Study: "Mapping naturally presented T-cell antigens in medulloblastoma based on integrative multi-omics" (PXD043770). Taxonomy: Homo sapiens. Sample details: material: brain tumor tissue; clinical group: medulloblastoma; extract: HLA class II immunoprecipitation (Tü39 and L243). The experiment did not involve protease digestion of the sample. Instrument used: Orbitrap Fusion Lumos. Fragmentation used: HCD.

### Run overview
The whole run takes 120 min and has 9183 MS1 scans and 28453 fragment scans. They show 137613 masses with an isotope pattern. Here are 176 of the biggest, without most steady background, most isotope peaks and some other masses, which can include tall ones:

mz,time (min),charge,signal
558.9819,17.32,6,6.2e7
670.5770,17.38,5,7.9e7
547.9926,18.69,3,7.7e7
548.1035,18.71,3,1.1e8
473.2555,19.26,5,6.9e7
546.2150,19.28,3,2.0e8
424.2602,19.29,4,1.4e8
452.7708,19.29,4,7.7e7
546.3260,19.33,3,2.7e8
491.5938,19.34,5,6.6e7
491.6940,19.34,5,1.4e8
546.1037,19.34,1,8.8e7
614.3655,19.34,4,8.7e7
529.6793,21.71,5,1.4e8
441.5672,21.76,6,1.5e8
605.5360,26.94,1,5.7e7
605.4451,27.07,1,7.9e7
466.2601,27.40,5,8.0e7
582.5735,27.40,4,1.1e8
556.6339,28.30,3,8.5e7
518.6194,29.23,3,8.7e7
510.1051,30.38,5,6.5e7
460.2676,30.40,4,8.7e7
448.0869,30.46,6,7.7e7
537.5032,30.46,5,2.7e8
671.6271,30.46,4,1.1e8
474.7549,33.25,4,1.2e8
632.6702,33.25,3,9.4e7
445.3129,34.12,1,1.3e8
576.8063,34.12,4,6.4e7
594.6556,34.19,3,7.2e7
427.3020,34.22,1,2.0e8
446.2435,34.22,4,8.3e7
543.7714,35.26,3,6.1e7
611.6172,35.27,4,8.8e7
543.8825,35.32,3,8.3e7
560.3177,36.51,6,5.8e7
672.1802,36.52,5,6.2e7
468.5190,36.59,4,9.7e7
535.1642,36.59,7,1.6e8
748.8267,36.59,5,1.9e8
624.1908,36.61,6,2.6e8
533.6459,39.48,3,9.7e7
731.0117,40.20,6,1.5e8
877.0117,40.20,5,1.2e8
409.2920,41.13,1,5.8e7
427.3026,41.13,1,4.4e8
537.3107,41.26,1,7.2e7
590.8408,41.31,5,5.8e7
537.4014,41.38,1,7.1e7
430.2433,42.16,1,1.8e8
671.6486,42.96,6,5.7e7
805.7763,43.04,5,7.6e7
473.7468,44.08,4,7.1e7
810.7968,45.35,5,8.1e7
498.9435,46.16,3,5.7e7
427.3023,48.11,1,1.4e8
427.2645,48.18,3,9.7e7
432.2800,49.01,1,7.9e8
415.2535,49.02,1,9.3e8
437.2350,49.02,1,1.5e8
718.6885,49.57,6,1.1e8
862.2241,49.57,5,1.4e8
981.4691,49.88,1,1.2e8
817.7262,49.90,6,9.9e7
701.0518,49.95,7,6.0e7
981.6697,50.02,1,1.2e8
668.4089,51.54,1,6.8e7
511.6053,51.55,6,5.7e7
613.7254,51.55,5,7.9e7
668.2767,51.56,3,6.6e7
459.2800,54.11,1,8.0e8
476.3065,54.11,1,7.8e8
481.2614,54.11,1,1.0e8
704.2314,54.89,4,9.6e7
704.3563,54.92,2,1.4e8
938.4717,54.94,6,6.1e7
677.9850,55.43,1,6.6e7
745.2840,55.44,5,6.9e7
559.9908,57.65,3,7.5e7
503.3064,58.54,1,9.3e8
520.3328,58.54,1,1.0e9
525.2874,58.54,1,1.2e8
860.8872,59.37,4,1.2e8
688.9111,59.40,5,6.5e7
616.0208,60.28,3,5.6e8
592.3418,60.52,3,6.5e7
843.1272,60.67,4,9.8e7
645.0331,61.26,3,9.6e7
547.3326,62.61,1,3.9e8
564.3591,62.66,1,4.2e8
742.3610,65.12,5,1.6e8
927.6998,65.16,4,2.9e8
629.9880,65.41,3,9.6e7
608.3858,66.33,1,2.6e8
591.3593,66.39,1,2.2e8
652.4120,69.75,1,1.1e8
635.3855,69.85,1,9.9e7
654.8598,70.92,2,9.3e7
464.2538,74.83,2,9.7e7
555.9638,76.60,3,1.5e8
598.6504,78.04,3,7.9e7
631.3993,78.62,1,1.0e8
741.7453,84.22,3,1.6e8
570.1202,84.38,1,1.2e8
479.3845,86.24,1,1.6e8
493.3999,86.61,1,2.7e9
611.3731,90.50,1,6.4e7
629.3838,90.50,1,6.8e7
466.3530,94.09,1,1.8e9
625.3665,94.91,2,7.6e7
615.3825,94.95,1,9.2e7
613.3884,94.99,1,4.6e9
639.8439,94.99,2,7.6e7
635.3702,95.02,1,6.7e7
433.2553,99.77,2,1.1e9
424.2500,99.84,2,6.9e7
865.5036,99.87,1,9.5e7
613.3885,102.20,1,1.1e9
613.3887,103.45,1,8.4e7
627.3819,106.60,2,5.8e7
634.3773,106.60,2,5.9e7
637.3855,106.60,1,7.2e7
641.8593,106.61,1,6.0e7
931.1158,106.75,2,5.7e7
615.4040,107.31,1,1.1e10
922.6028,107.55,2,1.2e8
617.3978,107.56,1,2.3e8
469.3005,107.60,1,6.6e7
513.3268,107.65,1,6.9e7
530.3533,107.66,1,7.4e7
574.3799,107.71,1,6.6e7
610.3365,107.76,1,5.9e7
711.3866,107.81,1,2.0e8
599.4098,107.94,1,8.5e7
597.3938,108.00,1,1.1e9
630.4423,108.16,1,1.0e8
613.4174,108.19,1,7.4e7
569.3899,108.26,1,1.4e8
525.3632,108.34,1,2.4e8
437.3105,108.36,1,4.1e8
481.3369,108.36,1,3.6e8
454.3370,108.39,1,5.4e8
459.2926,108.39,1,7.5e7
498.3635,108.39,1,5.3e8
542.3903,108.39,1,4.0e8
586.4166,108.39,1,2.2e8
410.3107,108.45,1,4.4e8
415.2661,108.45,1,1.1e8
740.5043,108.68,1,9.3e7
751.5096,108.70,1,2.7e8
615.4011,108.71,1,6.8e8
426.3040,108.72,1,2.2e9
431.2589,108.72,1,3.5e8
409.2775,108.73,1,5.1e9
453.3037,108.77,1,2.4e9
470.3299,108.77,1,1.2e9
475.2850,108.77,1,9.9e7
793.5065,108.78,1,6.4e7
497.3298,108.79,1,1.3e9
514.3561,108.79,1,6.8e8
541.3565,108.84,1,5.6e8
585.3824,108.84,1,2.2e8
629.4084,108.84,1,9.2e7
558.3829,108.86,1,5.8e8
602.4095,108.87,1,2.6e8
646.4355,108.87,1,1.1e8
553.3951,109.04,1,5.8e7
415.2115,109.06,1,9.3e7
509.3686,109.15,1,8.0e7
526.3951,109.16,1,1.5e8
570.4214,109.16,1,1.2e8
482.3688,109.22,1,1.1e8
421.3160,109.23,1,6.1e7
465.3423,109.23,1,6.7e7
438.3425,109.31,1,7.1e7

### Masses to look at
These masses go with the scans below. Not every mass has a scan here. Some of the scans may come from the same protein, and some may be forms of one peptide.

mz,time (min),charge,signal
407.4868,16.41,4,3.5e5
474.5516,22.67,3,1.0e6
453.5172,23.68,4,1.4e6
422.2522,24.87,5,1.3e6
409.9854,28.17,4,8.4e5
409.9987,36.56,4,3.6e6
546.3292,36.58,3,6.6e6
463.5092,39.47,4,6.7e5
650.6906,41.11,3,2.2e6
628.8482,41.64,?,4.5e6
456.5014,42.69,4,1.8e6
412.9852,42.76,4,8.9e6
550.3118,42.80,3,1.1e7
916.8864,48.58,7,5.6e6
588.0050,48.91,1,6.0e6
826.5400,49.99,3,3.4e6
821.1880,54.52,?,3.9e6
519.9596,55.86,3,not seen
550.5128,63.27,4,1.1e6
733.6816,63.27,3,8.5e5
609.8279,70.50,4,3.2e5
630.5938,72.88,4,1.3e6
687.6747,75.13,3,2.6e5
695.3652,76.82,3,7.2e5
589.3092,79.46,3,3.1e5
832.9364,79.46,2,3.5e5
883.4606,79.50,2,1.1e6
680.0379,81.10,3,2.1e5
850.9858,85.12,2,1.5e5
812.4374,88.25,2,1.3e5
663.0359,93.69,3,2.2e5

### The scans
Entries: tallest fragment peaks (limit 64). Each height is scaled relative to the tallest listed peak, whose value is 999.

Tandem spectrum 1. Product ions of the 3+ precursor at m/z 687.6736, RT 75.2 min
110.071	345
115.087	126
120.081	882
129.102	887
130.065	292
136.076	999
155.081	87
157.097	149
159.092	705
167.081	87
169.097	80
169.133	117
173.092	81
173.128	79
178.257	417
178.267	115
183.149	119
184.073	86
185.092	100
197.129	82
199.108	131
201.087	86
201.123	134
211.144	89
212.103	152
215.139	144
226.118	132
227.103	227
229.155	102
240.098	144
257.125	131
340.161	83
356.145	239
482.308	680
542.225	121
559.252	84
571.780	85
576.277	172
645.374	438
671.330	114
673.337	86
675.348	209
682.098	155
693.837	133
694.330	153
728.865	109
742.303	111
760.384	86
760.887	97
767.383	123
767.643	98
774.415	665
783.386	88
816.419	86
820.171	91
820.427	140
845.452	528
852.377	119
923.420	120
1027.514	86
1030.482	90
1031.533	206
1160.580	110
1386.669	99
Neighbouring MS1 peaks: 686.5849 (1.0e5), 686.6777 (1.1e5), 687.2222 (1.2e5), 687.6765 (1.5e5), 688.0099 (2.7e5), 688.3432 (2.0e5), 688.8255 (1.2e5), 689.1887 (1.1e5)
Best match: GVQQYVPEEWAEYPRPI (0.99)
From: G-protein coupled receptor 37-like 1 (GPR37L1, O60883)
Fragment assignments:
* 136.076 = imm(Y)
* 129.102 = a2
* 159.092 = imm(W)
* 482.308 = y4
* 774.415 = y6
* 845.452 = y7
* 645.374 = y5
* 356.145 = int(PEE)
* 227.103 = int(PE)
* 675.348 = b6
* 1031.533 = y8
* 576.277 = b5
* 157.097 = b2
* 693.837 = y11(2+)
* 257.125 = int(QQ)
* 199.108 = int(PE-CO)
* 542.225 = int(PEEW)
* 169.133 = int(VP-CO)
* 742.303 = int(PEEWAE)
* 1160.580 = y9
* 229.155 = y2
* 1386.669 = y11
* 1030.482 = b9
* 211.144 = y2-H2O
* 201.087 = int(AE)
* 571.780 = y9-H2O(2+)
* 559.252 = b5-NH3
* 197.129 = int(VP)
* 173.092 = int(AE-CO)

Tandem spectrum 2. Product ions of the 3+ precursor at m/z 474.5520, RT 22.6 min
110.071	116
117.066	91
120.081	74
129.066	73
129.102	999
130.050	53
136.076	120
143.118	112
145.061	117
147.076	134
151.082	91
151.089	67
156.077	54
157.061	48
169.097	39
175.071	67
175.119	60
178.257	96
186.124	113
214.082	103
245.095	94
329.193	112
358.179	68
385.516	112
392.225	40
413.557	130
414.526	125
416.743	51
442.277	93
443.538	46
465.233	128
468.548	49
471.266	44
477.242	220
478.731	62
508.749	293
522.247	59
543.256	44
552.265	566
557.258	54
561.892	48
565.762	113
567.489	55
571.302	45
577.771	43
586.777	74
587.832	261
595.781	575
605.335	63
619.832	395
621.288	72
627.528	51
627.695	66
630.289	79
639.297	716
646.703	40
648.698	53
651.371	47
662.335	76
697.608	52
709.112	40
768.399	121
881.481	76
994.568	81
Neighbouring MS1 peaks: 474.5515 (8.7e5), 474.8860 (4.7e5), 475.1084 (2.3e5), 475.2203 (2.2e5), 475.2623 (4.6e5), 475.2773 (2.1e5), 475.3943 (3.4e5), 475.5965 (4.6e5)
Best match: GSSSSSSYGSGRRF (0.90)
From: Heterogeneous nuclear ribonucleoprotein A1 (HNRNPA1, P09651) (or a close relative)
Fragment assignments:
* 639.297 = y12(2+)
* 595.781 = y11(2+)
* 552.265 = y10(2+)
* 508.749 = y9(2+)
* 465.233 = y8(2+)
* 136.076 = imm(Y)
* 145.061 = b2
* 214.082 = b3-H2O
* 117.066 = a2
* 630.289 = y12-H2O(2+)
* 662.335 = y6-NH3
* 586.777 = y11-H2O(2+)
* 120.081 = imm(F)
* 468.548 = prec-H2O(3+)
* 543.256 = y10-H2O(2+)

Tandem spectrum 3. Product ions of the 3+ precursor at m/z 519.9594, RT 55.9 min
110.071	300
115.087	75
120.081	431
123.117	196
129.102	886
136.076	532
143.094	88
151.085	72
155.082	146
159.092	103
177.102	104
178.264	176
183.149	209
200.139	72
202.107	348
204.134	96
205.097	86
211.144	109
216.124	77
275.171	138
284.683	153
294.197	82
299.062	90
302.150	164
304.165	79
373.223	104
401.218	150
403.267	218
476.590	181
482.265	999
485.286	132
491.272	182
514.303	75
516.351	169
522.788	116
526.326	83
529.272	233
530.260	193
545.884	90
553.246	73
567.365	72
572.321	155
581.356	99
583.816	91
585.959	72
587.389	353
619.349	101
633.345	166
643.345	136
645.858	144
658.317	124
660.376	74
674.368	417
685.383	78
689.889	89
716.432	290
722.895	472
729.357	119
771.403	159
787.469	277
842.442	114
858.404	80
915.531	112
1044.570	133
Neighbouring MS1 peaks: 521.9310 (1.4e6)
Best match: LPGFVEQAEALKAKG (0.99)
From: Peroxiredoxin-5, mitochondrial (PRDX5, P30044)
Fragment assignments:
* 482.265 = y14(3+)
* 722.895 = y14(2+)
* 120.081 = imm(F)
* 674.368 = y13(2+)
* 587.389 = y6
* 716.432 = y7
* 787.469 = y8
* 403.267 = y4
* 183.149 = a2
* 530.260 = int(PGFVE)
* 516.351 = y5
* 633.345 = b12-H2O(2+)
* 302.150 = int(PGF)
* 771.403 = b7
* 572.321 = y11(2+)
* 401.218 = int(PGFV)
* 645.858 = y12(2+)
* 275.171 = y3
* 643.345 = b6
* 1044.570 = y10
* 658.317 = int(PGFVEQ)
* 522.788 = y10(2+)
* 842.442 = b8
* 915.531 = y9
* 211.144 = b2
* 204.134 = y2
* 294.197 = y6(2+)
* 304.165 = int(GFV)
* 514.303 = b5

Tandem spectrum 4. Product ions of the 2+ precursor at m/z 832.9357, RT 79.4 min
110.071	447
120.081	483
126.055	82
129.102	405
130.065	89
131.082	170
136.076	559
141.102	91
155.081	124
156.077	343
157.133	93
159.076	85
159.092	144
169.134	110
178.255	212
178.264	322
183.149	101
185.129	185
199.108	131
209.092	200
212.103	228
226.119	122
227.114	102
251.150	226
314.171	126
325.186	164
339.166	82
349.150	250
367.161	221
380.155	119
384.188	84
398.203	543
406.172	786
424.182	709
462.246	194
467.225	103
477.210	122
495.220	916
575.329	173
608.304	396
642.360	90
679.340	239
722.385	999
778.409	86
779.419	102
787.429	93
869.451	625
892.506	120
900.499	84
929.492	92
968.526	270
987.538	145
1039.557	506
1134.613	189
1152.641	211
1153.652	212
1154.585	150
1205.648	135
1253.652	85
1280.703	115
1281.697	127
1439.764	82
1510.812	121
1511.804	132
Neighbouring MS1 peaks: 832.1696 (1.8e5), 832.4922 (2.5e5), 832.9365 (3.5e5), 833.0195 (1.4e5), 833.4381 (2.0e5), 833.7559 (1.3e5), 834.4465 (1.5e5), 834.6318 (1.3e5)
Best match: EPGTGALAVFPNIHLE (0.99)
From: Calsyntenin-1 (CLSTN1, O94985)
Fragment assignments:
* 722.385 = y6
* 495.220 = b6-H2O
* 424.182 = b5-H2O
* 869.451 = y7
* 398.203 = y3
* 1039.557 = y9
* 120.081 = imm(F)
* 110.071 = imm(H)
* 608.304 = b7-H2O
* 968.526 = y8
* 679.340 = b8-H2O
* 212.103 = int(PN)
* 251.150 = int(IH)
* 367.161 = b4-H2O
* 1153.652 = y10+i
* 1152.641 = y10
* 209.092 = b2-H2O
* 462.246 = int(PNIH)
* 185.129 = int(AL)
* 575.329 = int(PNIHL)
* 131.082 = int(GT-CO)
* 325.186 = int(PNI)
* 1154.585 = b12
* 199.108 = a2
* 1281.697 = y12+i
* 155.081 = int(PG)
* 1280.703 = y12
* 157.133 = int(AL-CO)
* 778.409 = b9-H2O
* 159.076 = int(GT)
* 384.188 = int(PGTGA)

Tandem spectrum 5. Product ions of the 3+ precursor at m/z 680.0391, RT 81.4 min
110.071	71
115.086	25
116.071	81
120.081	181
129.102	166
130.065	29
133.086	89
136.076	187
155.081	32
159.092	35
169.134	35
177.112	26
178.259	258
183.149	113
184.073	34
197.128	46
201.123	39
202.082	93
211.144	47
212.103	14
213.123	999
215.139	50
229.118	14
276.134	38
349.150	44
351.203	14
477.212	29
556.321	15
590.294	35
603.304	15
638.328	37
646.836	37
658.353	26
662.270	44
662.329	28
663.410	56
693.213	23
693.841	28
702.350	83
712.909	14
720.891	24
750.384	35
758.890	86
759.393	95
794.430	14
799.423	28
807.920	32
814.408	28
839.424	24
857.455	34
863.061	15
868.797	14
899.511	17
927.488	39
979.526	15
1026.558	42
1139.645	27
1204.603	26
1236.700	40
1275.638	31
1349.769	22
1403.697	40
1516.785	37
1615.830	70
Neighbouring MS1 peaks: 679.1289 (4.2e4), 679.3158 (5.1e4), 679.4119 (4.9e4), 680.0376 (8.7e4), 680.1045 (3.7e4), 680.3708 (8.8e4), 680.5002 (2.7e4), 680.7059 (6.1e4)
Best match: SNFQLEEISRAQLVPLPP (0.99)
From: Alpha-2-HS-glycoprotein (AHSG, P02765)
Fragment assignments:
* 213.123 = y2
* 120.081 = imm(F)
* 183.149 = int(PL-CO)
* 759.393 = b13(2+)+i
* 202.082 = b2
* 758.890 = b13(2+)
* 702.350 = b12(2+)
* 116.071 = y1
* 1615.830 = b14
* 211.144 = int(PL)
* 197.128 = int(VP)
* 349.150 = b3
* 1403.697 = b12
* 201.123 = int(IS)
* 276.134 = int(FQ)
* 638.328 = b11(2+)
* 1516.785 = b13
* 169.134 = int(VP-CO)
* 590.294 = b5
* 750.384 = b13-NH3(2+)
* 184.073 = b2-H2O
* 1275.638 = b11
* 477.212 = b4
* 799.423 = b14-H2O(2+)
* 693.841 = b12-NH3(2+)
* 1204.603 = b10

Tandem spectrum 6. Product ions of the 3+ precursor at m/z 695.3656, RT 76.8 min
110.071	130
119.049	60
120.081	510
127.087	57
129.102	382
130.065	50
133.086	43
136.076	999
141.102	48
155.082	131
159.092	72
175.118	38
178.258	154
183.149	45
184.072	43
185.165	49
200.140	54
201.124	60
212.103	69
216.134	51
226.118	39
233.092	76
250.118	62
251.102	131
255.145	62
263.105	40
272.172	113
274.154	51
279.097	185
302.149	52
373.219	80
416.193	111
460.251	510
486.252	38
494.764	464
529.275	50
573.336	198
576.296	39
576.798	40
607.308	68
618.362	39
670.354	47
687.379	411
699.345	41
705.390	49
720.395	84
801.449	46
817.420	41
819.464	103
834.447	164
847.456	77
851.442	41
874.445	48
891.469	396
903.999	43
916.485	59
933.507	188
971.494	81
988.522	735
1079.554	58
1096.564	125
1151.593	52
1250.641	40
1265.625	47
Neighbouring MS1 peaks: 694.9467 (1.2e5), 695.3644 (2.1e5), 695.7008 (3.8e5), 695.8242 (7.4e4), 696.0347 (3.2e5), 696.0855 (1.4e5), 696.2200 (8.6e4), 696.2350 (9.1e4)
Best match: YDLSKLVNYPGFNISTPR (0.99)
From: Zinc finger CCHC domain-containing protein 8 (ZCCHC8, Q6NZY4)
Fragment assignments:
* 136.076 = imm(Y)
* 988.522 = y9
* 460.251 = y4
* 120.081 = imm(F)
* 494.764 = y9(2+)
* 687.379 = y6
* 891.469 = y8
* 573.336 = y5
* 933.507 = b8
* 279.097 = b2
* 834.447 = y7
* 155.082 = int(PG)
* 251.102 = a2
* 1096.564 = b9
* 272.172 = y2
* 416.193 = int(PGFN)
* 819.464 = b7
* 720.395 = b6
* 971.494 = y9-NH3
* 373.219 = y3
* 607.308 = b5
* 255.145 = y2-NH3
* 201.124 = int(LS)
* 916.485 = b8-NH3
* 127.087 = int(PG-CO)
* 302.149 = int(PGF)
* 1151.593 = y10
* 216.134 = int(SK)
* 529.275 = int(PGFNI)
* 874.445 = y8-NH3
* 670.354 = y6-NH3
* 1265.625 = y11
* 801.449 = b7-H2O
* 817.420 = y7-NH3
* 1250.641 = b11
* 576.798 = y10(2+)+i
* 576.296 = y10(2+)
* 486.252 = y9-NH3(2+)
* 175.118 = y1

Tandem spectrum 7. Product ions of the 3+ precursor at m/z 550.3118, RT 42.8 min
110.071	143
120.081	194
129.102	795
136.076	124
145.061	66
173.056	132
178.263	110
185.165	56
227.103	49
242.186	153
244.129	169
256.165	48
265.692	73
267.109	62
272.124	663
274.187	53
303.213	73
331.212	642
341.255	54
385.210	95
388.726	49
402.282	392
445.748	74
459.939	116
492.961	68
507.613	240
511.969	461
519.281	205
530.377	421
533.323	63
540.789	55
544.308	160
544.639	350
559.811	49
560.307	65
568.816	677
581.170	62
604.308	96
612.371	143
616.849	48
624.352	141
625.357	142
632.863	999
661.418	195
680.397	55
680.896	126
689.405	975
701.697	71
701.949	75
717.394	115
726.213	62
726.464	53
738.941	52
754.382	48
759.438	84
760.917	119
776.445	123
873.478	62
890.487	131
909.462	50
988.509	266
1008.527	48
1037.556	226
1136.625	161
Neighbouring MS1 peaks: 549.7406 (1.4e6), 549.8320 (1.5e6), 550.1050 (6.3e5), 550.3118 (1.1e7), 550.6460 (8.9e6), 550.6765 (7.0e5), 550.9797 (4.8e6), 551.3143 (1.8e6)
Best match: DGVIKVFNDMKVRK (0.99)
From: Cofilin-1 (CFL1, P23528)
Fragment assignments:
* 632.863 = y10(2+)
* 689.405 = y11(2+)
* 129.102 = y1-H2O
* 568.816 = y9(2+)
* 272.124 = b3
* 331.212 = y5(2+)
* 511.969 = y13(3+)
* 530.377 = y4
* 402.282 = y3
* 544.639 = prec-NH3(3+)
* 988.509 = b9
* 1037.556 = y8
* 519.281 = y8(2+)
* 661.418 = y5
* 120.081 = imm(F)
* 244.129 = a3
* 1136.625 = y9
* 544.308 = prec-H2O(3+)
* 242.186 = int(IK)
* 612.371 = b6
* 624.352 = y10-NH3(2+)
* 173.056 = b2
* 890.487 = y7
* 680.896 = y11-NH3(2+)
* 776.445 = y6
* 459.939 = y11(3+)
* 385.210 = b4
* 759.438 = b7
* 445.748 = y7(2+)
* 303.213 = y2
* 265.692 = y4(2+)
* 492.961 = y12(3+)
* 145.061 = a2
* 560.307 = y9-NH3(2+)
* 873.478 = b8
* 680.397 = y11-H2O(2+)
* 341.255 = int(VIK)
* 738.941 = y12(2+)
* 388.726 = y6(2+)
* 559.811 = y9-H2O(2+)

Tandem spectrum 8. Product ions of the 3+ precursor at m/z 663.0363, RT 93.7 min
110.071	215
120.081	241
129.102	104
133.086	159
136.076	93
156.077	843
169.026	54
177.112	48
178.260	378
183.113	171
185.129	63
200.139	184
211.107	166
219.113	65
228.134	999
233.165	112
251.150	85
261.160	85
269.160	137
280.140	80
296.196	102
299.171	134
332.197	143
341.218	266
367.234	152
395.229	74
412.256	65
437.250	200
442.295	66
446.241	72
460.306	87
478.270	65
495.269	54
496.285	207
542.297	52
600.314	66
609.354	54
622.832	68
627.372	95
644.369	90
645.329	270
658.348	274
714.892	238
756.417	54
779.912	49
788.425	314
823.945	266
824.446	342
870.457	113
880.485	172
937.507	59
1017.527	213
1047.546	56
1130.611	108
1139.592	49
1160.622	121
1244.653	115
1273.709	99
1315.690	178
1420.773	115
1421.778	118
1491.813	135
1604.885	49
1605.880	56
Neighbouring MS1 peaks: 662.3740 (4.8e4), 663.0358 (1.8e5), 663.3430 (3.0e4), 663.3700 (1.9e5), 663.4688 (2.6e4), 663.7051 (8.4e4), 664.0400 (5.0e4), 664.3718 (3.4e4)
Best match: LNLAFIANLFNRYPALH (0.99)
From: Plastin-2 (LCP1, P13796)
Fragment assignments:
* 228.134 = b2
* 156.077 = y1
* 824.446 = y14(2+)+i
* 788.425 = y13(2+)
* 658.348 = y11(2+)
* 341.218 = b3
* 823.945 = y14(2+)
* 120.081 = imm(F)
* 714.892 = y12(2+)
* 110.071 = imm(H)
* 1017.527 = y8
* 437.250 = y4
* 200.139 = a2
* 1315.690 = y11
* 880.485 = y15(2+)
* 211.107 = b2-NH3
* 332.197 = int(LAF)
* 269.160 = y2
* 299.171 = int(NLA)
* 1244.653 = y10
* 870.457 = y7
* 233.165 = int(FI-CO)
* 1130.611 = y9
* 136.076 = imm(Y)
* 251.150 = y2-H2O
* 261.160 = int(FI)
* 395.229 = b4-NH3
* 446.241 = int(NLAF)
* 622.832 = y10(2+)
* 600.314 = y5
* 219.113 = int(AF)
* 412.256 = b4
* 185.129 = int(LA)
* 937.507 = y16(2+)
* 756.417 = y6
* 542.297 = b5-NH3
* 779.912 = y13-NH3(2+)

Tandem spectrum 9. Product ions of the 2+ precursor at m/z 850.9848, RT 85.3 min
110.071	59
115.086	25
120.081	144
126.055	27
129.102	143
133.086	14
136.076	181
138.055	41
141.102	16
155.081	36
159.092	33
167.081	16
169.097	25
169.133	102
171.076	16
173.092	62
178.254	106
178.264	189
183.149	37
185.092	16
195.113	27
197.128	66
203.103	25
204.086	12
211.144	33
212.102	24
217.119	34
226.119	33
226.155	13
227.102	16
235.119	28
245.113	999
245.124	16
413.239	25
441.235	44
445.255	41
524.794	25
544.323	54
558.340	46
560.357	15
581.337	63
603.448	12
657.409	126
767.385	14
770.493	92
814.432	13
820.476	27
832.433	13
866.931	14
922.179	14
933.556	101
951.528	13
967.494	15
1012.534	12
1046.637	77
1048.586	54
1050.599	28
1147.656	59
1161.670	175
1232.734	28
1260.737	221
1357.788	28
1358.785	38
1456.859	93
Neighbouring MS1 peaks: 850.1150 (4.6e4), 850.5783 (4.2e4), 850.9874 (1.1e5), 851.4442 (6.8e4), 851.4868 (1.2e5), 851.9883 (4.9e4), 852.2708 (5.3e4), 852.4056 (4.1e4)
Best match: LPPHLVIYIDVPVPE (0.99)
From: NADH dehydrogenase [ubiquinone] 1 alpha subcomplex subunit 10, mitochondrial (NDUFA10, O95299)
Fragment assignments:
* 245.113 = y2
* 1260.737 = b11
* 136.076 = imm(Y)
* 1161.670 = b10
* 657.409 = b6
* 169.133 = int(VP-CO)
* 933.556 = b8
* 1456.859 = b13
* 770.493 = b7
* 1046.637 = b9
* 197.128 = int(VP)
* 581.337 = b10(2+)
* 110.071 = imm(H)
* 544.323 = int(PPHLV)
* 558.340 = b5
* 441.235 = y4
* 445.255 = b4
* 1358.785 = b12+i
* 183.149 = a2
* 211.144 = b2
* 1357.788 = b12
* 235.119 = int(PH)
* 1232.734 = a11
* 195.113 = int(PP)
* 227.102 = y2-H2O
* 560.357 = int(PHLVI)

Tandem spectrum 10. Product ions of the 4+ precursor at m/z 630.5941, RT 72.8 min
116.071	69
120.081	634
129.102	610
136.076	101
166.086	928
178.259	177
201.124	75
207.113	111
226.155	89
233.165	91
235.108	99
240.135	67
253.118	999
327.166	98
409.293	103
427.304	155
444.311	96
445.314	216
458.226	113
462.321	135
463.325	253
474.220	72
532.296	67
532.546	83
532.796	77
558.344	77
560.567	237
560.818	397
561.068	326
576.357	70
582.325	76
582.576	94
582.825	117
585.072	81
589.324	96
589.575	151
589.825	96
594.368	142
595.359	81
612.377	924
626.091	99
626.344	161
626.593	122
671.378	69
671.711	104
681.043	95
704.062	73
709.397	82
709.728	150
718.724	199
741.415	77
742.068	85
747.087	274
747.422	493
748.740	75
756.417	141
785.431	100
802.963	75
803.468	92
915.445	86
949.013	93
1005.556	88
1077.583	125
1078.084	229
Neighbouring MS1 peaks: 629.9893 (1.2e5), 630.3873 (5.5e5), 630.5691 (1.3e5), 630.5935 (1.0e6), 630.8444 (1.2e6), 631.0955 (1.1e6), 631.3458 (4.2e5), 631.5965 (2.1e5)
Best match: (+42.01)-SKSESPKEPEQLRKLFIGGLSF (0.60)
From: Heterogeneous nuclear ribonucleoprotein A1 (HNRNPA1, P09651) (or a close relative), if the peptide is right
Fragment assignments:
* 253.118 = y2
* 166.086 = y1
* 120.081 = imm(F)
* 1078.084 = b19(2+)+i
* 718.724 = b19(3+)
* 626.344 = prec-H2O(4+)+i
* 756.417 = b20(3+)
* 1077.583 = b19(2+)
* 626.593 = prec-H2O(4+)+2i
* 458.226 = b8(2+)
* 785.431 = b21(3+)
* 235.108 = y2-H2O
* 626.091 = prec-H2O(4+)
* 327.166 = b3-H2O
* 803.468 = y14(2+)+i
* 915.445 = b8
* 802.963 = y14(2+)
* 474.220 = b4
* 240.135 = b2-H2O

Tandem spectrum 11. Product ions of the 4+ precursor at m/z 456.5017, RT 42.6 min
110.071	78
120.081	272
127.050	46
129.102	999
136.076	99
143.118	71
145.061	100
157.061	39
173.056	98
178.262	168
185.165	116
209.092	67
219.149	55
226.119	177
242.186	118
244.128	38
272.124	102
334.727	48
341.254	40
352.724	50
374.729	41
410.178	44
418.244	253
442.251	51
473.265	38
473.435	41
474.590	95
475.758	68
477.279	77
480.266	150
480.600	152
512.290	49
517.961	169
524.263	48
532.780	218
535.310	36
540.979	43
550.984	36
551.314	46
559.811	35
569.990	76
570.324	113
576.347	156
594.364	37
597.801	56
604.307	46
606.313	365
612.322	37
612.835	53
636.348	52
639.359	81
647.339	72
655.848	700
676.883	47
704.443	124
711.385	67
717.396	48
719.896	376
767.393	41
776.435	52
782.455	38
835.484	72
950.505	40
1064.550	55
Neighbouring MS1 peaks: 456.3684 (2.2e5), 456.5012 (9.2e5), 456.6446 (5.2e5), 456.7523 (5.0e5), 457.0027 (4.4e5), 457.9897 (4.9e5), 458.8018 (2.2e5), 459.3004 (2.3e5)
Compared with scan 7, this peptide measures about 174.06 Da heavier. Recurring here: that scan's b2 and b3. Shifted by that mass, divided by the ion's charge: scan 7's y2 to 477.279 (y4 here), y3 to 576.347 (y5 here), y4 to 704.443 (y6 here), y4(2+) to 352.724 (y6(2+) here), y5 to 835.484 (y7 here).
Best match: DGVIKVFNDMKVRKSS (0.99)
From: Cofilin-1 (CFL1, P23528)
Fragment assignments:
* 655.848 = y11(2+)
* 719.896 = y12(2+)
* 606.313 = y10(2+)
* 120.081 = imm(F)
* 418.244 = y7(2+)
* 532.780 = y9(2+)
* 517.961 = y13(3+)
* 576.347 = y5
* 480.600 = y12(3+)+i
* 480.266 = y12(3+)
* 704.443 = y6
* 242.186 = int(IK)
* 570.324 = y15(3+)+i
* 272.124 = b3
* 145.061 = a2
* 173.056 = b2
* 477.279 = y4
* 569.990 = y15(3+)
* 835.484 = y7
* 647.339 = y11-NH3(2+)
* 475.758 = y8(2+)
* 711.385 = y12-NH3(2+)
* 597.801 = y10-NH3(2+)
* 1064.550 = y9
* 776.435 = y13(2+)
* 352.724 = y6(2+)
* 524.263 = y9-NH3(2+)
* 551.314 = y14(3+)+i
* 950.505 = y8
* 341.254 = int(VIK)
* 244.128 = a3
* 594.364 = b6-H2O
* 550.984 = y14(3+)

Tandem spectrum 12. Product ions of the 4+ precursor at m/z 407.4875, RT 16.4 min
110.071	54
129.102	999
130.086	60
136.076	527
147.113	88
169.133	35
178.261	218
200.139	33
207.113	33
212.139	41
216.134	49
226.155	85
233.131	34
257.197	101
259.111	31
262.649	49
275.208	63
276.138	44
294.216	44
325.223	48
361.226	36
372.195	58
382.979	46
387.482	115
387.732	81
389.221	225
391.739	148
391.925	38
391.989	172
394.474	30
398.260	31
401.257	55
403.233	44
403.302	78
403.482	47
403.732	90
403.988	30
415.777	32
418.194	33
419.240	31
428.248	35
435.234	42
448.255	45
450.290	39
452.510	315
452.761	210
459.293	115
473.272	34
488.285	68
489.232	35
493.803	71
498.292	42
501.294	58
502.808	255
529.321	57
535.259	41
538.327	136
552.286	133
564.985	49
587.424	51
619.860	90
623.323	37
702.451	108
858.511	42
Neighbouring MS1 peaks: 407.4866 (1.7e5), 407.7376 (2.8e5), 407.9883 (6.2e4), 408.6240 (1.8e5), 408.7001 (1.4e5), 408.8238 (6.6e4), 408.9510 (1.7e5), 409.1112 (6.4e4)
Best match: KM(+15.99)IYASSKDAIKKK (0.99)
From: Cofilin-1 (CFL1, P23528) (or a close relative)
Fragment assignments:
* 129.102 = y1-H2O
* 136.076 = imm(Y)
* 502.808 = y9(2+)
* 389.221 = b3
* 538.327 = y10(2+)
* 552.286 = b4
* 459.293 = y8(2+)
* 702.451 = y6
* 257.197 = y2-H2O
* 619.860 = y11(2+)
* 403.732 = prec-NH3(4+)+2i
* 147.113 = y1
* 403.302 = y3
* 493.803 = y9-H2O(2+)
* 488.285 = b4-CH4SO
* 275.208 = y2
* 130.086 = y1-NH3
* 372.195 = b3-NH3
* 529.321 = y10-H2O(2+)
* 587.424 = y5
* 325.223 = b3-CH4SO
* 403.482 = prec-NH3(4+)+i
* 294.216 = y5(2+)
* 276.138 = b2
* 403.233 = prec-NH3(4+)
* 535.259 = b4-NH3
* 212.139 = b2-CH4SO
* 450.290 = y8-H2O(2+)
* 623.323 = b5
* 361.226 = a3
* 428.248 = int(KDAI)
* 418.194 = int(SSKD)
* 415.777 = y7(2+)
* 259.111 = b2-NH3

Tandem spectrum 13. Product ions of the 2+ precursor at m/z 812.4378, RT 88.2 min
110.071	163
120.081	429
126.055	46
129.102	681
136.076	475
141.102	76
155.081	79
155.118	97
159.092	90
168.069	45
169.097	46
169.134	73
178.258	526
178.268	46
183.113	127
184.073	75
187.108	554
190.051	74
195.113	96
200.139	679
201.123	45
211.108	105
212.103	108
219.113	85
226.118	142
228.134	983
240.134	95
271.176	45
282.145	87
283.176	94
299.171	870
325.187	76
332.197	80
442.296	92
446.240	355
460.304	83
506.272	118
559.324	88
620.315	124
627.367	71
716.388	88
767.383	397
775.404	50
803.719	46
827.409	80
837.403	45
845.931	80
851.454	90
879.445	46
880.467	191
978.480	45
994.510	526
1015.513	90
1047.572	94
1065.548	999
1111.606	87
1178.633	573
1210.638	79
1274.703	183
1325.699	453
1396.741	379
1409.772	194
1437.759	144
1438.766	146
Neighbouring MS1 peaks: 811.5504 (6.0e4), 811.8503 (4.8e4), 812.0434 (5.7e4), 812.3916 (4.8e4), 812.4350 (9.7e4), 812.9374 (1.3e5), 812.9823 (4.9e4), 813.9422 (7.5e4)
Best match: NLAFIANLFNRYPA (0.99)
From: Plastin-2 (LCP1, P13796)
Fragment assignments:
* 1065.548 = y9
* 228.134 = b2
* 299.171 = b3
* 200.139 = a2
* 1178.633 = y10
* 187.108 = y2
* 994.510 = y8
* 136.076 = imm(Y)
* 1325.699 = y11
* 120.081 = imm(F)
* 767.383 = y6
* 1396.741 = y12
* 446.240 = b4
* 1409.772 = a12
* 880.467 = y7
* 1274.703 = b11
* 1438.766 = b12+i
* 1437.759 = b12
* 620.315 = y5
* 506.272 = y4
* 211.108 = b2-NH3
* 559.324 = b5
* 282.145 = b3-NH3
* 219.113 = int(AF)
* 332.197 = int(LAF)
* 169.097 = y2-H2O
* 271.176 = a3

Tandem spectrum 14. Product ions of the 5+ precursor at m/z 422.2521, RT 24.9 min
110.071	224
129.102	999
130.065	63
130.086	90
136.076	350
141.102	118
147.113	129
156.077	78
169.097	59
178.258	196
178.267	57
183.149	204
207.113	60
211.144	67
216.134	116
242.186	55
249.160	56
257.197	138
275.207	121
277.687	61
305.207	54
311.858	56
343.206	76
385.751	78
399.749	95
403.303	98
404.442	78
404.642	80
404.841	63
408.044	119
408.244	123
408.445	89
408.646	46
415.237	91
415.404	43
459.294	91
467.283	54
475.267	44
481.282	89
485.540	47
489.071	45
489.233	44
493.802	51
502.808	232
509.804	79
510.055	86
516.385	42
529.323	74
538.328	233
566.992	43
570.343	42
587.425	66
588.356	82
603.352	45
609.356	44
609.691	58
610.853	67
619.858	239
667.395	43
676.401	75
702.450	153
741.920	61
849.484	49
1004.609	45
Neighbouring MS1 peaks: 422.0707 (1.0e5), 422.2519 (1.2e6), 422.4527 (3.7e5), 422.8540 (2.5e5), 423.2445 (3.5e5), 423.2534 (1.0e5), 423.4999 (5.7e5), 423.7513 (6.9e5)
Relative to scan 12, this peptide measures about 480.30 Da heavier. Recurring here: scan 12's y2, y3, y5, y6, y8(2+), y9(2+), y10(2+) and y11(2+).
Best match: APLKSKMIYASSKDAIKKK (0.99)
From: Cofilin-1 (CFL1, P23528) (or a close relative)
Fragment assignments:
* 129.102 = y1-H2O
* 136.076 = imm(Y)
* 619.858 = y11(2+)
* 538.328 = y10(2+)
* 502.808 = y9(2+)
* 702.450 = y6
* 257.197 = y2-H2O
* 147.113 = y1
* 408.244 = y18(5+)+i
* 275.207 = y2
* 408.044 = y18(5+)
* 141.102 = a2
* 403.303 = y3
* 459.294 = y8(2+)
* 130.086 = y1-NH3
* 408.445 = y18(5+)+2i
* 676.401 = y12(2+)
* 529.323 = y10-H2O(2+)
* 610.853 = y11-H2O(2+)
* 587.425 = y5
* 741.920 = y13(2+)
* 169.097 = b2
* 609.691 = y16(3+)+i
* 249.160 = b5(2+)
* 493.802 = y9-H2O(2+)
* 849.484 = y15(2+)
* 408.646 = y18(5+)+3i
* 1004.609 = y9
* 609.356 = y16(3+)
* 475.267 = int(KSKM)
* 667.395 = y12-H2O(2+)
* 516.385 = y4

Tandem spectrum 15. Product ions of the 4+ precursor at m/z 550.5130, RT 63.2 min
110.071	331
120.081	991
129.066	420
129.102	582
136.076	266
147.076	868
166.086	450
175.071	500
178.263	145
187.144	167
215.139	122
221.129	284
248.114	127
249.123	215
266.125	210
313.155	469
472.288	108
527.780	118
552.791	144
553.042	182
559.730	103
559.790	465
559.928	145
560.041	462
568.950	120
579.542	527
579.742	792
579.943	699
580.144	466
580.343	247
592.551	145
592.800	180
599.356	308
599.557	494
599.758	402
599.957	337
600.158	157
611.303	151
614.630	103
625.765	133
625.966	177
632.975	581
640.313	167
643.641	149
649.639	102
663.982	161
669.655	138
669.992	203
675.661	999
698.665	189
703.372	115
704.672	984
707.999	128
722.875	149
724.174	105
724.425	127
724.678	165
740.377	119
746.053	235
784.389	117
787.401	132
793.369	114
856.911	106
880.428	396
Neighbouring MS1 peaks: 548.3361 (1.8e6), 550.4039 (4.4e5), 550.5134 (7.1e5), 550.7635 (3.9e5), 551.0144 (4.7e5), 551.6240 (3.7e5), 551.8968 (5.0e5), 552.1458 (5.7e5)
Best match: SSGAHGEEGSARMWKTLTFF (0.90)
From: Cytochrome c oxidase subunit 6A1, mitochondrial (COX6A1, P12074)
Fragment assignments:
* 675.661 = y18(3+)
* 120.081 = imm(F)
* 704.672 = y19(3+)
* 147.076 = a2
* 632.975 = y16(3+)
* 175.071 = b2
* 313.155 = y2
* 166.086 = y1
* 880.428 = y15(2+)
* 110.071 = imm(H)
* 266.125 = int(GAH)
* 722.875 = y12(2+)
* 787.401 = y13(2+)

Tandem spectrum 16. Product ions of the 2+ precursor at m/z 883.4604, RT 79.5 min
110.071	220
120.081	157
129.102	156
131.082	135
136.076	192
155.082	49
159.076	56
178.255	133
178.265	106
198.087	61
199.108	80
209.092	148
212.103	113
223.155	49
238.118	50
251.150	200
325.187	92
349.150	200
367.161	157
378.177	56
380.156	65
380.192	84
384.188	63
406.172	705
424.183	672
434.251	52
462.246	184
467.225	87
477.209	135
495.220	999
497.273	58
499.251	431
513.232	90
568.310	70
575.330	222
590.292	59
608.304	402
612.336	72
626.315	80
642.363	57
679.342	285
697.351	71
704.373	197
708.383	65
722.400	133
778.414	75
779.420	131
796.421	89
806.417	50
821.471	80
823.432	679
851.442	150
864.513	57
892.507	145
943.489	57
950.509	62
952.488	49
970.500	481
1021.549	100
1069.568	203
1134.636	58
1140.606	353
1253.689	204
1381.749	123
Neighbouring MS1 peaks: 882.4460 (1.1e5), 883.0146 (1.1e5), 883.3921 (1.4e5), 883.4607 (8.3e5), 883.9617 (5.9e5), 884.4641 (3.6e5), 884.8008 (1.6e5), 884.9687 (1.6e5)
Compared with scan 4, this peptide measures about 101.05 Da heavier. Shifted by that mass: scan 4's y3 to 499.251 (y4 here), y6 to 823.432 (y7 here), y7 to 970.500 (y8 here), y8 to 1069.568 (y9 here), y9 to 1140.606 (y10 here).
Best match: EPGTGALAVFPNIHLET (0.99)
From: Calsyntenin-1 (CLSTN1, O94985)
Fragment assignments:
* 495.220 = b6-H2O
* 823.432 = y7
* 424.183 = b5-H2O
* 970.500 = y8
* 499.251 = y4
* 608.304 = b7-H2O
* 1140.606 = y10
* 679.342 = b8-H2O
* 575.330 = int(PNIHL)
* 110.071 = imm(H)
* 1253.689 = y11
* 1069.568 = y9
* 251.150 = int(IH)
* 704.373 = int(PNIHLE)
* 462.246 = int(PNIH)
* 120.081 = imm(F)
* 367.161 = b4-H2O
* 209.092 = b2-H2O
* 131.082 = int(GT-CO)
* 1381.749 = y13
* 212.103 = int(PN)
* 325.187 = int(PNI)
* 513.232 = b6
* 796.421 = b9
* 380.192 = int(HLE)
* 199.108 = a2
* 626.315 = b7
* 778.414 = b9-H2O
* 612.336 = y5
* 697.351 = b8
* 384.188 = int(PGTGA)
* 497.273 = int(PGTGAL)
* 943.489 = b10
* 159.076 = int(GT)
* 952.488 = y8-H2O
* 223.155 = int(IH-CO)
* 155.082 = int(PG)

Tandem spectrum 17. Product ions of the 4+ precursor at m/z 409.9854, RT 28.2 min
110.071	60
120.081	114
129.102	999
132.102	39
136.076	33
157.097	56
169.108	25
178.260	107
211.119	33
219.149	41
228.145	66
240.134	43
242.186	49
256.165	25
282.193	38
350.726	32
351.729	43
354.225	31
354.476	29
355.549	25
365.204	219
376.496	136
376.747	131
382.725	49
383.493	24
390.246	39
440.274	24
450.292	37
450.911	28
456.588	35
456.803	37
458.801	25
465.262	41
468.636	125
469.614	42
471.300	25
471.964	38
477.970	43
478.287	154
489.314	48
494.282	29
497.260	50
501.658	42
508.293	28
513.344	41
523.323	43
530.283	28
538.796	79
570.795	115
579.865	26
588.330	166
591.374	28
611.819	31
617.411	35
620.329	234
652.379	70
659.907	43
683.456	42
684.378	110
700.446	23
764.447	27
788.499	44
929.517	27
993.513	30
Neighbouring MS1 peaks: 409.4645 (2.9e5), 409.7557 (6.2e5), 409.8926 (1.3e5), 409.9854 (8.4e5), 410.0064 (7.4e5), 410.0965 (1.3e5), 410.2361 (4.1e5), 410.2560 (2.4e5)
Best match: GVIKVFNDM(+15.99)KVRKS (0.99)
From: Cofilin-1 (CFL1, P23528)
Fragment assignments:
* 129.102 = a2
* 620.329 = y10(2+)
* 588.330 = y10-CH4SO(2+)
* 570.795 = y9(2+)
* 120.081 = imm(F)
* 684.378 = y11(2+)
* 538.796 = y9-CH4SO(2+)
* 652.379 = y11-CH4SO(2+)
* 157.097 = b2
* 497.260 = y8(2+)
* 382.725 = y6(2+)
* 242.186 = a3
* 489.314 = y4
* 465.262 = y8-CH4SO(2+)
* 390.246 = y3
* 617.411 = y5
* 456.588 = y11(3+)
* 350.726 = y6-CH4SO(2+)
* 611.819 = y10-NH3(2+)
* 993.513 = y8
* 494.282 = y12(3+)
* 764.447 = y6
* 929.517 = y8-CH4SO
* 471.300 = y4-H2O
* 700.446 = y6-CH4SO
Likely co-fragmented peptide: ARHLIEKSVRKIVS (4+), giving b2 228.145, b3 365.204, b4 478.287, b5 591.374, y7 788.499

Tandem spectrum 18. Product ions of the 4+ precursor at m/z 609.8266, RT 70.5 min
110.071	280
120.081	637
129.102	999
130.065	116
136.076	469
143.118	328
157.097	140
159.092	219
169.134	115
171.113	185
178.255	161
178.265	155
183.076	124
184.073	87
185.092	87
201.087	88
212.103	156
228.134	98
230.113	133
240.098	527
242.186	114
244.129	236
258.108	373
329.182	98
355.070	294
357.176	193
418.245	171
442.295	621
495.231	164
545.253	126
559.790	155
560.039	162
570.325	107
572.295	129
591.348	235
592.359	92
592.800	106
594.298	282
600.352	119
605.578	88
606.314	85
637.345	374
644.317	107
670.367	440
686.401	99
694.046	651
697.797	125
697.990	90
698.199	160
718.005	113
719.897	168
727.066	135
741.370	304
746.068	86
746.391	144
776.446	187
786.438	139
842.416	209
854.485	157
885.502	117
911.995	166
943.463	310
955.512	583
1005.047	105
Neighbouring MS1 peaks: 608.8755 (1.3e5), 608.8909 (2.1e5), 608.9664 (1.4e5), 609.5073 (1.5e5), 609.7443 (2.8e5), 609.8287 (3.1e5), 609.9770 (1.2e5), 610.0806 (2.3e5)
Compared with scan 11, the neutral mass is about 613.30 Da heavier. The peaks in common include scan 11's y7(2+), y10(2+) and y12(2+).
Best match: (+42.01)-ASGVAVSDGVIKVFNDMKVRKSS (0.99)
From: Cofilin-1 (CFL1, P23528)
Fragment assignments:
* 694.046 = y19(3+)
* 120.081 = imm(F)
* 955.512 = y17(2+)
* 240.098 = b3-H2O
* 670.367 = y18(3+)
* 637.345 = y17(3+)
* 258.108 = b3
* 244.129 = int(SGV)
* 357.176 = b4
* 418.245 = y7(2+)
* 719.897 = y12(2+)
* 911.995 = y16(2+)
* 854.485 = y15(2+)
* 727.066 = y20(3+)
* 230.113 = a3
* 183.076 = b2-H2O
* 1005.047 = y18(2+)
* 329.182 = a4
* 228.134 = int(GVA)
* 201.087 = b2
* 606.314 = y10(2+)

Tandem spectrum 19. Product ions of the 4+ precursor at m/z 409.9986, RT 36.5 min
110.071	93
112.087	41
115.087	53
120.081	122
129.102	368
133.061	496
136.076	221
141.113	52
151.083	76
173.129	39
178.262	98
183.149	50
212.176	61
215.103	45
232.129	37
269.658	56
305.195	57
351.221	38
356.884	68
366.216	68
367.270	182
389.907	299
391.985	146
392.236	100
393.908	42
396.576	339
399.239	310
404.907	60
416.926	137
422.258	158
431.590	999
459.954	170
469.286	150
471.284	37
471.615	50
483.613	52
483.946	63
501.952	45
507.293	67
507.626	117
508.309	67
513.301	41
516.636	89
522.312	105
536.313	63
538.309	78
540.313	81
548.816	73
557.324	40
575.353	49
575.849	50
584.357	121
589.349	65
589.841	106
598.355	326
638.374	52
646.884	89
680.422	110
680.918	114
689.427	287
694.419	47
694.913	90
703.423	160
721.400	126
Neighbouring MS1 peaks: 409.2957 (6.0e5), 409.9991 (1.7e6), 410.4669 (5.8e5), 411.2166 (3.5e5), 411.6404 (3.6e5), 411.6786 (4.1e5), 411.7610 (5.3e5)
Best match: SIVRRADRAAVPIVN (0.90)
From: Collagen alpha-1(XVIII) chain (COL18A1, P39060)
Fragment assignments:
* 431.590 = b12(3+)
* 133.061 = y1
* 598.355 = b11(2+)
* 399.239 = b11(3+)
* 703.423 = b13(2+)
* 469.286 = b13(3+)
* 589.841 = b11-NH3(2+)
* 694.913 = b13-NH3(2+)
* 646.884 = b12(2+)
* 540.313 = b10-NH3(2+)
* 548.816 = b10(2+)
* 366.216 = b10(3+)
* 589.349 = b11-H2O(2+)
* 638.374 = b12-NH3(2+)
* 694.419 = b13-H2O(2+)
* 215.103 = y2-NH3
* 513.301 = b9(2+)
* 112.087 = imm(R-NH3)
* 173.129 = a2
* 232.129 = y2

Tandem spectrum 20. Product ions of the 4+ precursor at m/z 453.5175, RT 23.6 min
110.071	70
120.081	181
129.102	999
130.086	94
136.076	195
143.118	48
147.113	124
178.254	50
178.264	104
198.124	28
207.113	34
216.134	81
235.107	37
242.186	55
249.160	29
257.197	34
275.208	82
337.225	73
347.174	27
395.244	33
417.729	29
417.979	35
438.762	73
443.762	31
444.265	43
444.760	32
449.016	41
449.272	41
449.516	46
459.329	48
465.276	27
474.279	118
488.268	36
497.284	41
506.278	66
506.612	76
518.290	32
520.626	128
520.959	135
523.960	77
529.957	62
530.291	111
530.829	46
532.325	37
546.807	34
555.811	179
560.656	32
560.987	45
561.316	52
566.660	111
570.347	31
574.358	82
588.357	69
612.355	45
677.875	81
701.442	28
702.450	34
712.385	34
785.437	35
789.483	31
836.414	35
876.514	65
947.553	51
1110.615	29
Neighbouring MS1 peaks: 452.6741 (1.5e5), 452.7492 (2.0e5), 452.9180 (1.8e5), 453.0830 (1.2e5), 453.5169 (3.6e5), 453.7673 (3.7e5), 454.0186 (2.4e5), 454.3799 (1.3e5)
Best match: LKSKMIYASSKDAIKK (0.99)
From: Cofilin-1 (CFL1, P23528) (or a close relative)
Fragment assignments:
* 129.102 = y1-H2O
* 136.076 = imm(Y)
* 555.811 = y10(2+)
* 147.113 = y1
* 474.279 = y9(2+)
* 566.660 = y15(3+)
* 130.086 = y1-NH3
* 275.208 = y2
* 574.358 = y5
* 677.875 = y12(2+)
* 523.960 = y14(3+)
* 438.762 = y8(2+)
* 588.357 = b5
* 876.514 = y8
* 242.186 = b2
* 947.553 = y9
* 459.329 = y4
* 612.355 = y11(2+)
* 449.016 = prec-H2O(4+)
* 785.437 = y14(2+)
* 712.385 = b13(2+)
* 702.450 = y6
* 546.807 = y10-H2O(2+)
* 257.197 = y2-H2O
* 395.244 = y7(2+)
* 789.483 = y7
* 570.347 = b5-H2O
* 1110.615 = y10
* 701.442 = b6
* 465.276 = y9-H2O(2+)
* 347.174 = int(SKM)

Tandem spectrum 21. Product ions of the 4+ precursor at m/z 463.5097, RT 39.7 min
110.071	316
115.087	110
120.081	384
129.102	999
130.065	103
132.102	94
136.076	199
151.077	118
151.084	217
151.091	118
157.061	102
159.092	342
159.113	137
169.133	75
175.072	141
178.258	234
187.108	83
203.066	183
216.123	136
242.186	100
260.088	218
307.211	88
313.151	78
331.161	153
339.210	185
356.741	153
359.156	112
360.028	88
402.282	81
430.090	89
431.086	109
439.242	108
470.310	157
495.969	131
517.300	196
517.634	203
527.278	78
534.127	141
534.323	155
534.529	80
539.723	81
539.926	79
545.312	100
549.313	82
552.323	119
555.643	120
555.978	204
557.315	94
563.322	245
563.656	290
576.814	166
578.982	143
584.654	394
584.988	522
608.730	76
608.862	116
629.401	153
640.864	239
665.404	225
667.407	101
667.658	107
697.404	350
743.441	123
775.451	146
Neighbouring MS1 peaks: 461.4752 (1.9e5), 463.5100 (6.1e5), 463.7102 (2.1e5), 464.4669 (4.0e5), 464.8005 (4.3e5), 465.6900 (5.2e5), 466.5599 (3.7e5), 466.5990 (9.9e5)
Best match: VSDGVIKVFNDM(+15.99)KVRK (0.99)
From: Cofilin-1 (CFL1, P23528)
Fragment assignments:
* 129.102 = y1-H2O
* 584.988 = y15(3+)+i
* 584.654 = y15(3+)
* 120.081 = imm(F)
* 697.404 = y11(2+)
* 640.864 = y10(2+)
* 665.404 = y11-CH4SO(2+)
* 260.088 = int(SDG)
* 555.978 = y14(3+)+i
* 517.634 = y13(3+)+i
* 517.300 = y13(3+)
* 339.210 = y5(2+)
* 576.814 = y9(2+)
* 331.161 = a4
* 775.451 = y13(2+)
* 159.113 = a2
* 555.643 = y14(3+)
* 608.862 = y10-CH4SO(2+)
* 359.156 = b4
* 307.211 = y5-CH4SO(2+)
* 187.108 = b2
* 402.282 = y3
* 527.278 = y8(2+)

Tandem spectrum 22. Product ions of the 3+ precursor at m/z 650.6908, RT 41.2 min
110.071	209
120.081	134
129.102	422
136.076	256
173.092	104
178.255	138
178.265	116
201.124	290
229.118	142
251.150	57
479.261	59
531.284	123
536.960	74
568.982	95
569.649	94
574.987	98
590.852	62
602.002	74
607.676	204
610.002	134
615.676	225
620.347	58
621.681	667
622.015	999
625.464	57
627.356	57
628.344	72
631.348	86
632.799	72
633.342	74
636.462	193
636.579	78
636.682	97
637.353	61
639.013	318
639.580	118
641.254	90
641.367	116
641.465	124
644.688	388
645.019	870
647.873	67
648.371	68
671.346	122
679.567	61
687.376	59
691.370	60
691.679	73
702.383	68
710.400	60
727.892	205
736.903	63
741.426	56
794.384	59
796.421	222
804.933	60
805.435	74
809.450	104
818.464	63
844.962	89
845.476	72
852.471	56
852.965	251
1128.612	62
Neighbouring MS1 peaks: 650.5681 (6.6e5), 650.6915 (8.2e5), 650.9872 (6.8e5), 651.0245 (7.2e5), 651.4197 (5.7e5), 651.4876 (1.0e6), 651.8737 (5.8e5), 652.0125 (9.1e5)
Best match: EVLHLLRYRNWHARS (0.98)
From: Calsyntenin-1 (CLSTN1, O94985)
Fragment assignments:
* 645.019 = prec-NH3(3+)
* 644.688 = prec-H2O(3+)
* 201.124 = a2
* 136.076 = imm(Y)
* 852.965 = y13-NH3(2+)
* 796.421 = y12-NH3(2+)
* 110.071 = imm(H)
* 727.892 = y11-NH3(2+)
* 607.676 = y14(3+)
* 229.118 = b2
* 671.346 = y10-NH3(2+)
* 809.450 = b12(2+)
* 844.962 = b13(2+)
* 805.435 = y12(2+)+i
* 536.960 = y12(3+)
* 648.371 = b10(2+)+i
* 647.873 = b10(2+)
* 590.852 = b9(2+)
* 804.933 = y12(2+)
* 479.261 = b4
* 852.471 = y13-H2O(2+)

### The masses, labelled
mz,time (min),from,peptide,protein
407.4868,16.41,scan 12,KM(+15.99)IYASSKDAIKKK,CFL1 (or a close relative)
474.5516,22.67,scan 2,GSSSSSSYGSGRRF,HNRNPA1 (or a close relative)
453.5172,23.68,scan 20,LKSKMIYASSKDAIKK,CFL1 (or a close relative)
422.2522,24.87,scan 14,APLKSKMIYASSKDAIKKK,CFL1 (or a close relative)
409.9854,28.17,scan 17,GVIKVFNDM(+15.99)KVRKS,CFL1
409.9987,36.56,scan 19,SIVRRADRAAVPIVN,COL18A1
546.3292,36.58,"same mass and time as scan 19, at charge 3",SIVRRADRAAVPIVN,COL18A1
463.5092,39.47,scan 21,VSDGVIKVFNDM(+15.99)KVRK,CFL1
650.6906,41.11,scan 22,EVLHLLRYRNWHARS,CLSTN1
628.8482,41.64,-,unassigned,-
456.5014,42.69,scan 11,DGVIKVFNDMKVRKSS,CFL1
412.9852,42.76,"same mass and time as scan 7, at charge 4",DGVIKVFNDMKVRK,CFL1
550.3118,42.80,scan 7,DGVIKVFNDMKVRK,CFL1
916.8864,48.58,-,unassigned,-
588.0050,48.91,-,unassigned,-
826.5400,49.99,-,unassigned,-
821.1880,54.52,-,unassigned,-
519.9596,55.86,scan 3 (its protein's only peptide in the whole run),LPGFVEQAEALKAKG,PRDX5 (rests on one peptide)
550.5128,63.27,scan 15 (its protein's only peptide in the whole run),SSGAHGEEGSARMWKTLTFF,COX6A1 (rests on one peptide)
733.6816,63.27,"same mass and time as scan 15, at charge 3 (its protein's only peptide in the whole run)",SSGAHGEEGSARMWKTLTFF,COX6A1 (rests on one peptide)
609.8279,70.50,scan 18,(+42.01)-ASGVAVSDGVIKVFNDMKVRKSS,CFL1
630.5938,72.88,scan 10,(+42.01)-SKSESPKEPEQLRKLFIGGLSF (uncertain),"HNRNPA1 (or a close relative), if the peptide is right"
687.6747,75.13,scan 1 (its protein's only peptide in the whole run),GVQQYVPEEWAEYPRPI,GPR37L1 (rests on one peptide)
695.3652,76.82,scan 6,YDLSKLVNYPGFNISTPR,ZCCHC8
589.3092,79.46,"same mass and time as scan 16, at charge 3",EPGTGALAVFPNIHLET,CLSTN1
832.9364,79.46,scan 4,EPGTGALAVFPNIHLE,CLSTN1
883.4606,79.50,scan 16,EPGTGALAVFPNIHLET,CLSTN1
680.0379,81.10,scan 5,SNFQLEEISRAQLVPLPP,AHSG
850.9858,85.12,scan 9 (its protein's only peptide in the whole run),LPPHLVIYIDVPVPE,NDUFA10 (rests on one peptide)
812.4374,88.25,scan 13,NLAFIANLFNRYPA,LCP1
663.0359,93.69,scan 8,LNLAFIANLFNRYPALH,LCP1

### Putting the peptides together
- Scans 4, 16 and 22: 3 peptides of Calsyntenin-1 (CLSTN1, O94985). These scans cover residues 275-291 and 770-784 of its 981 residues.
- Scans 7, 11, 12, 14, 17, 18, 20 and 21: 8 peptides of Cofilin-1 (CFL1, P23528). These scans cover residues 2-24 and 109-127 of its 166 residues. 3 of the peptides could also come from a close relative.
- Scans 8 and 13: 2 peptides of Plastin-2 (LCP1, P13796). These scans cover residues 362-378 of its 627 residues.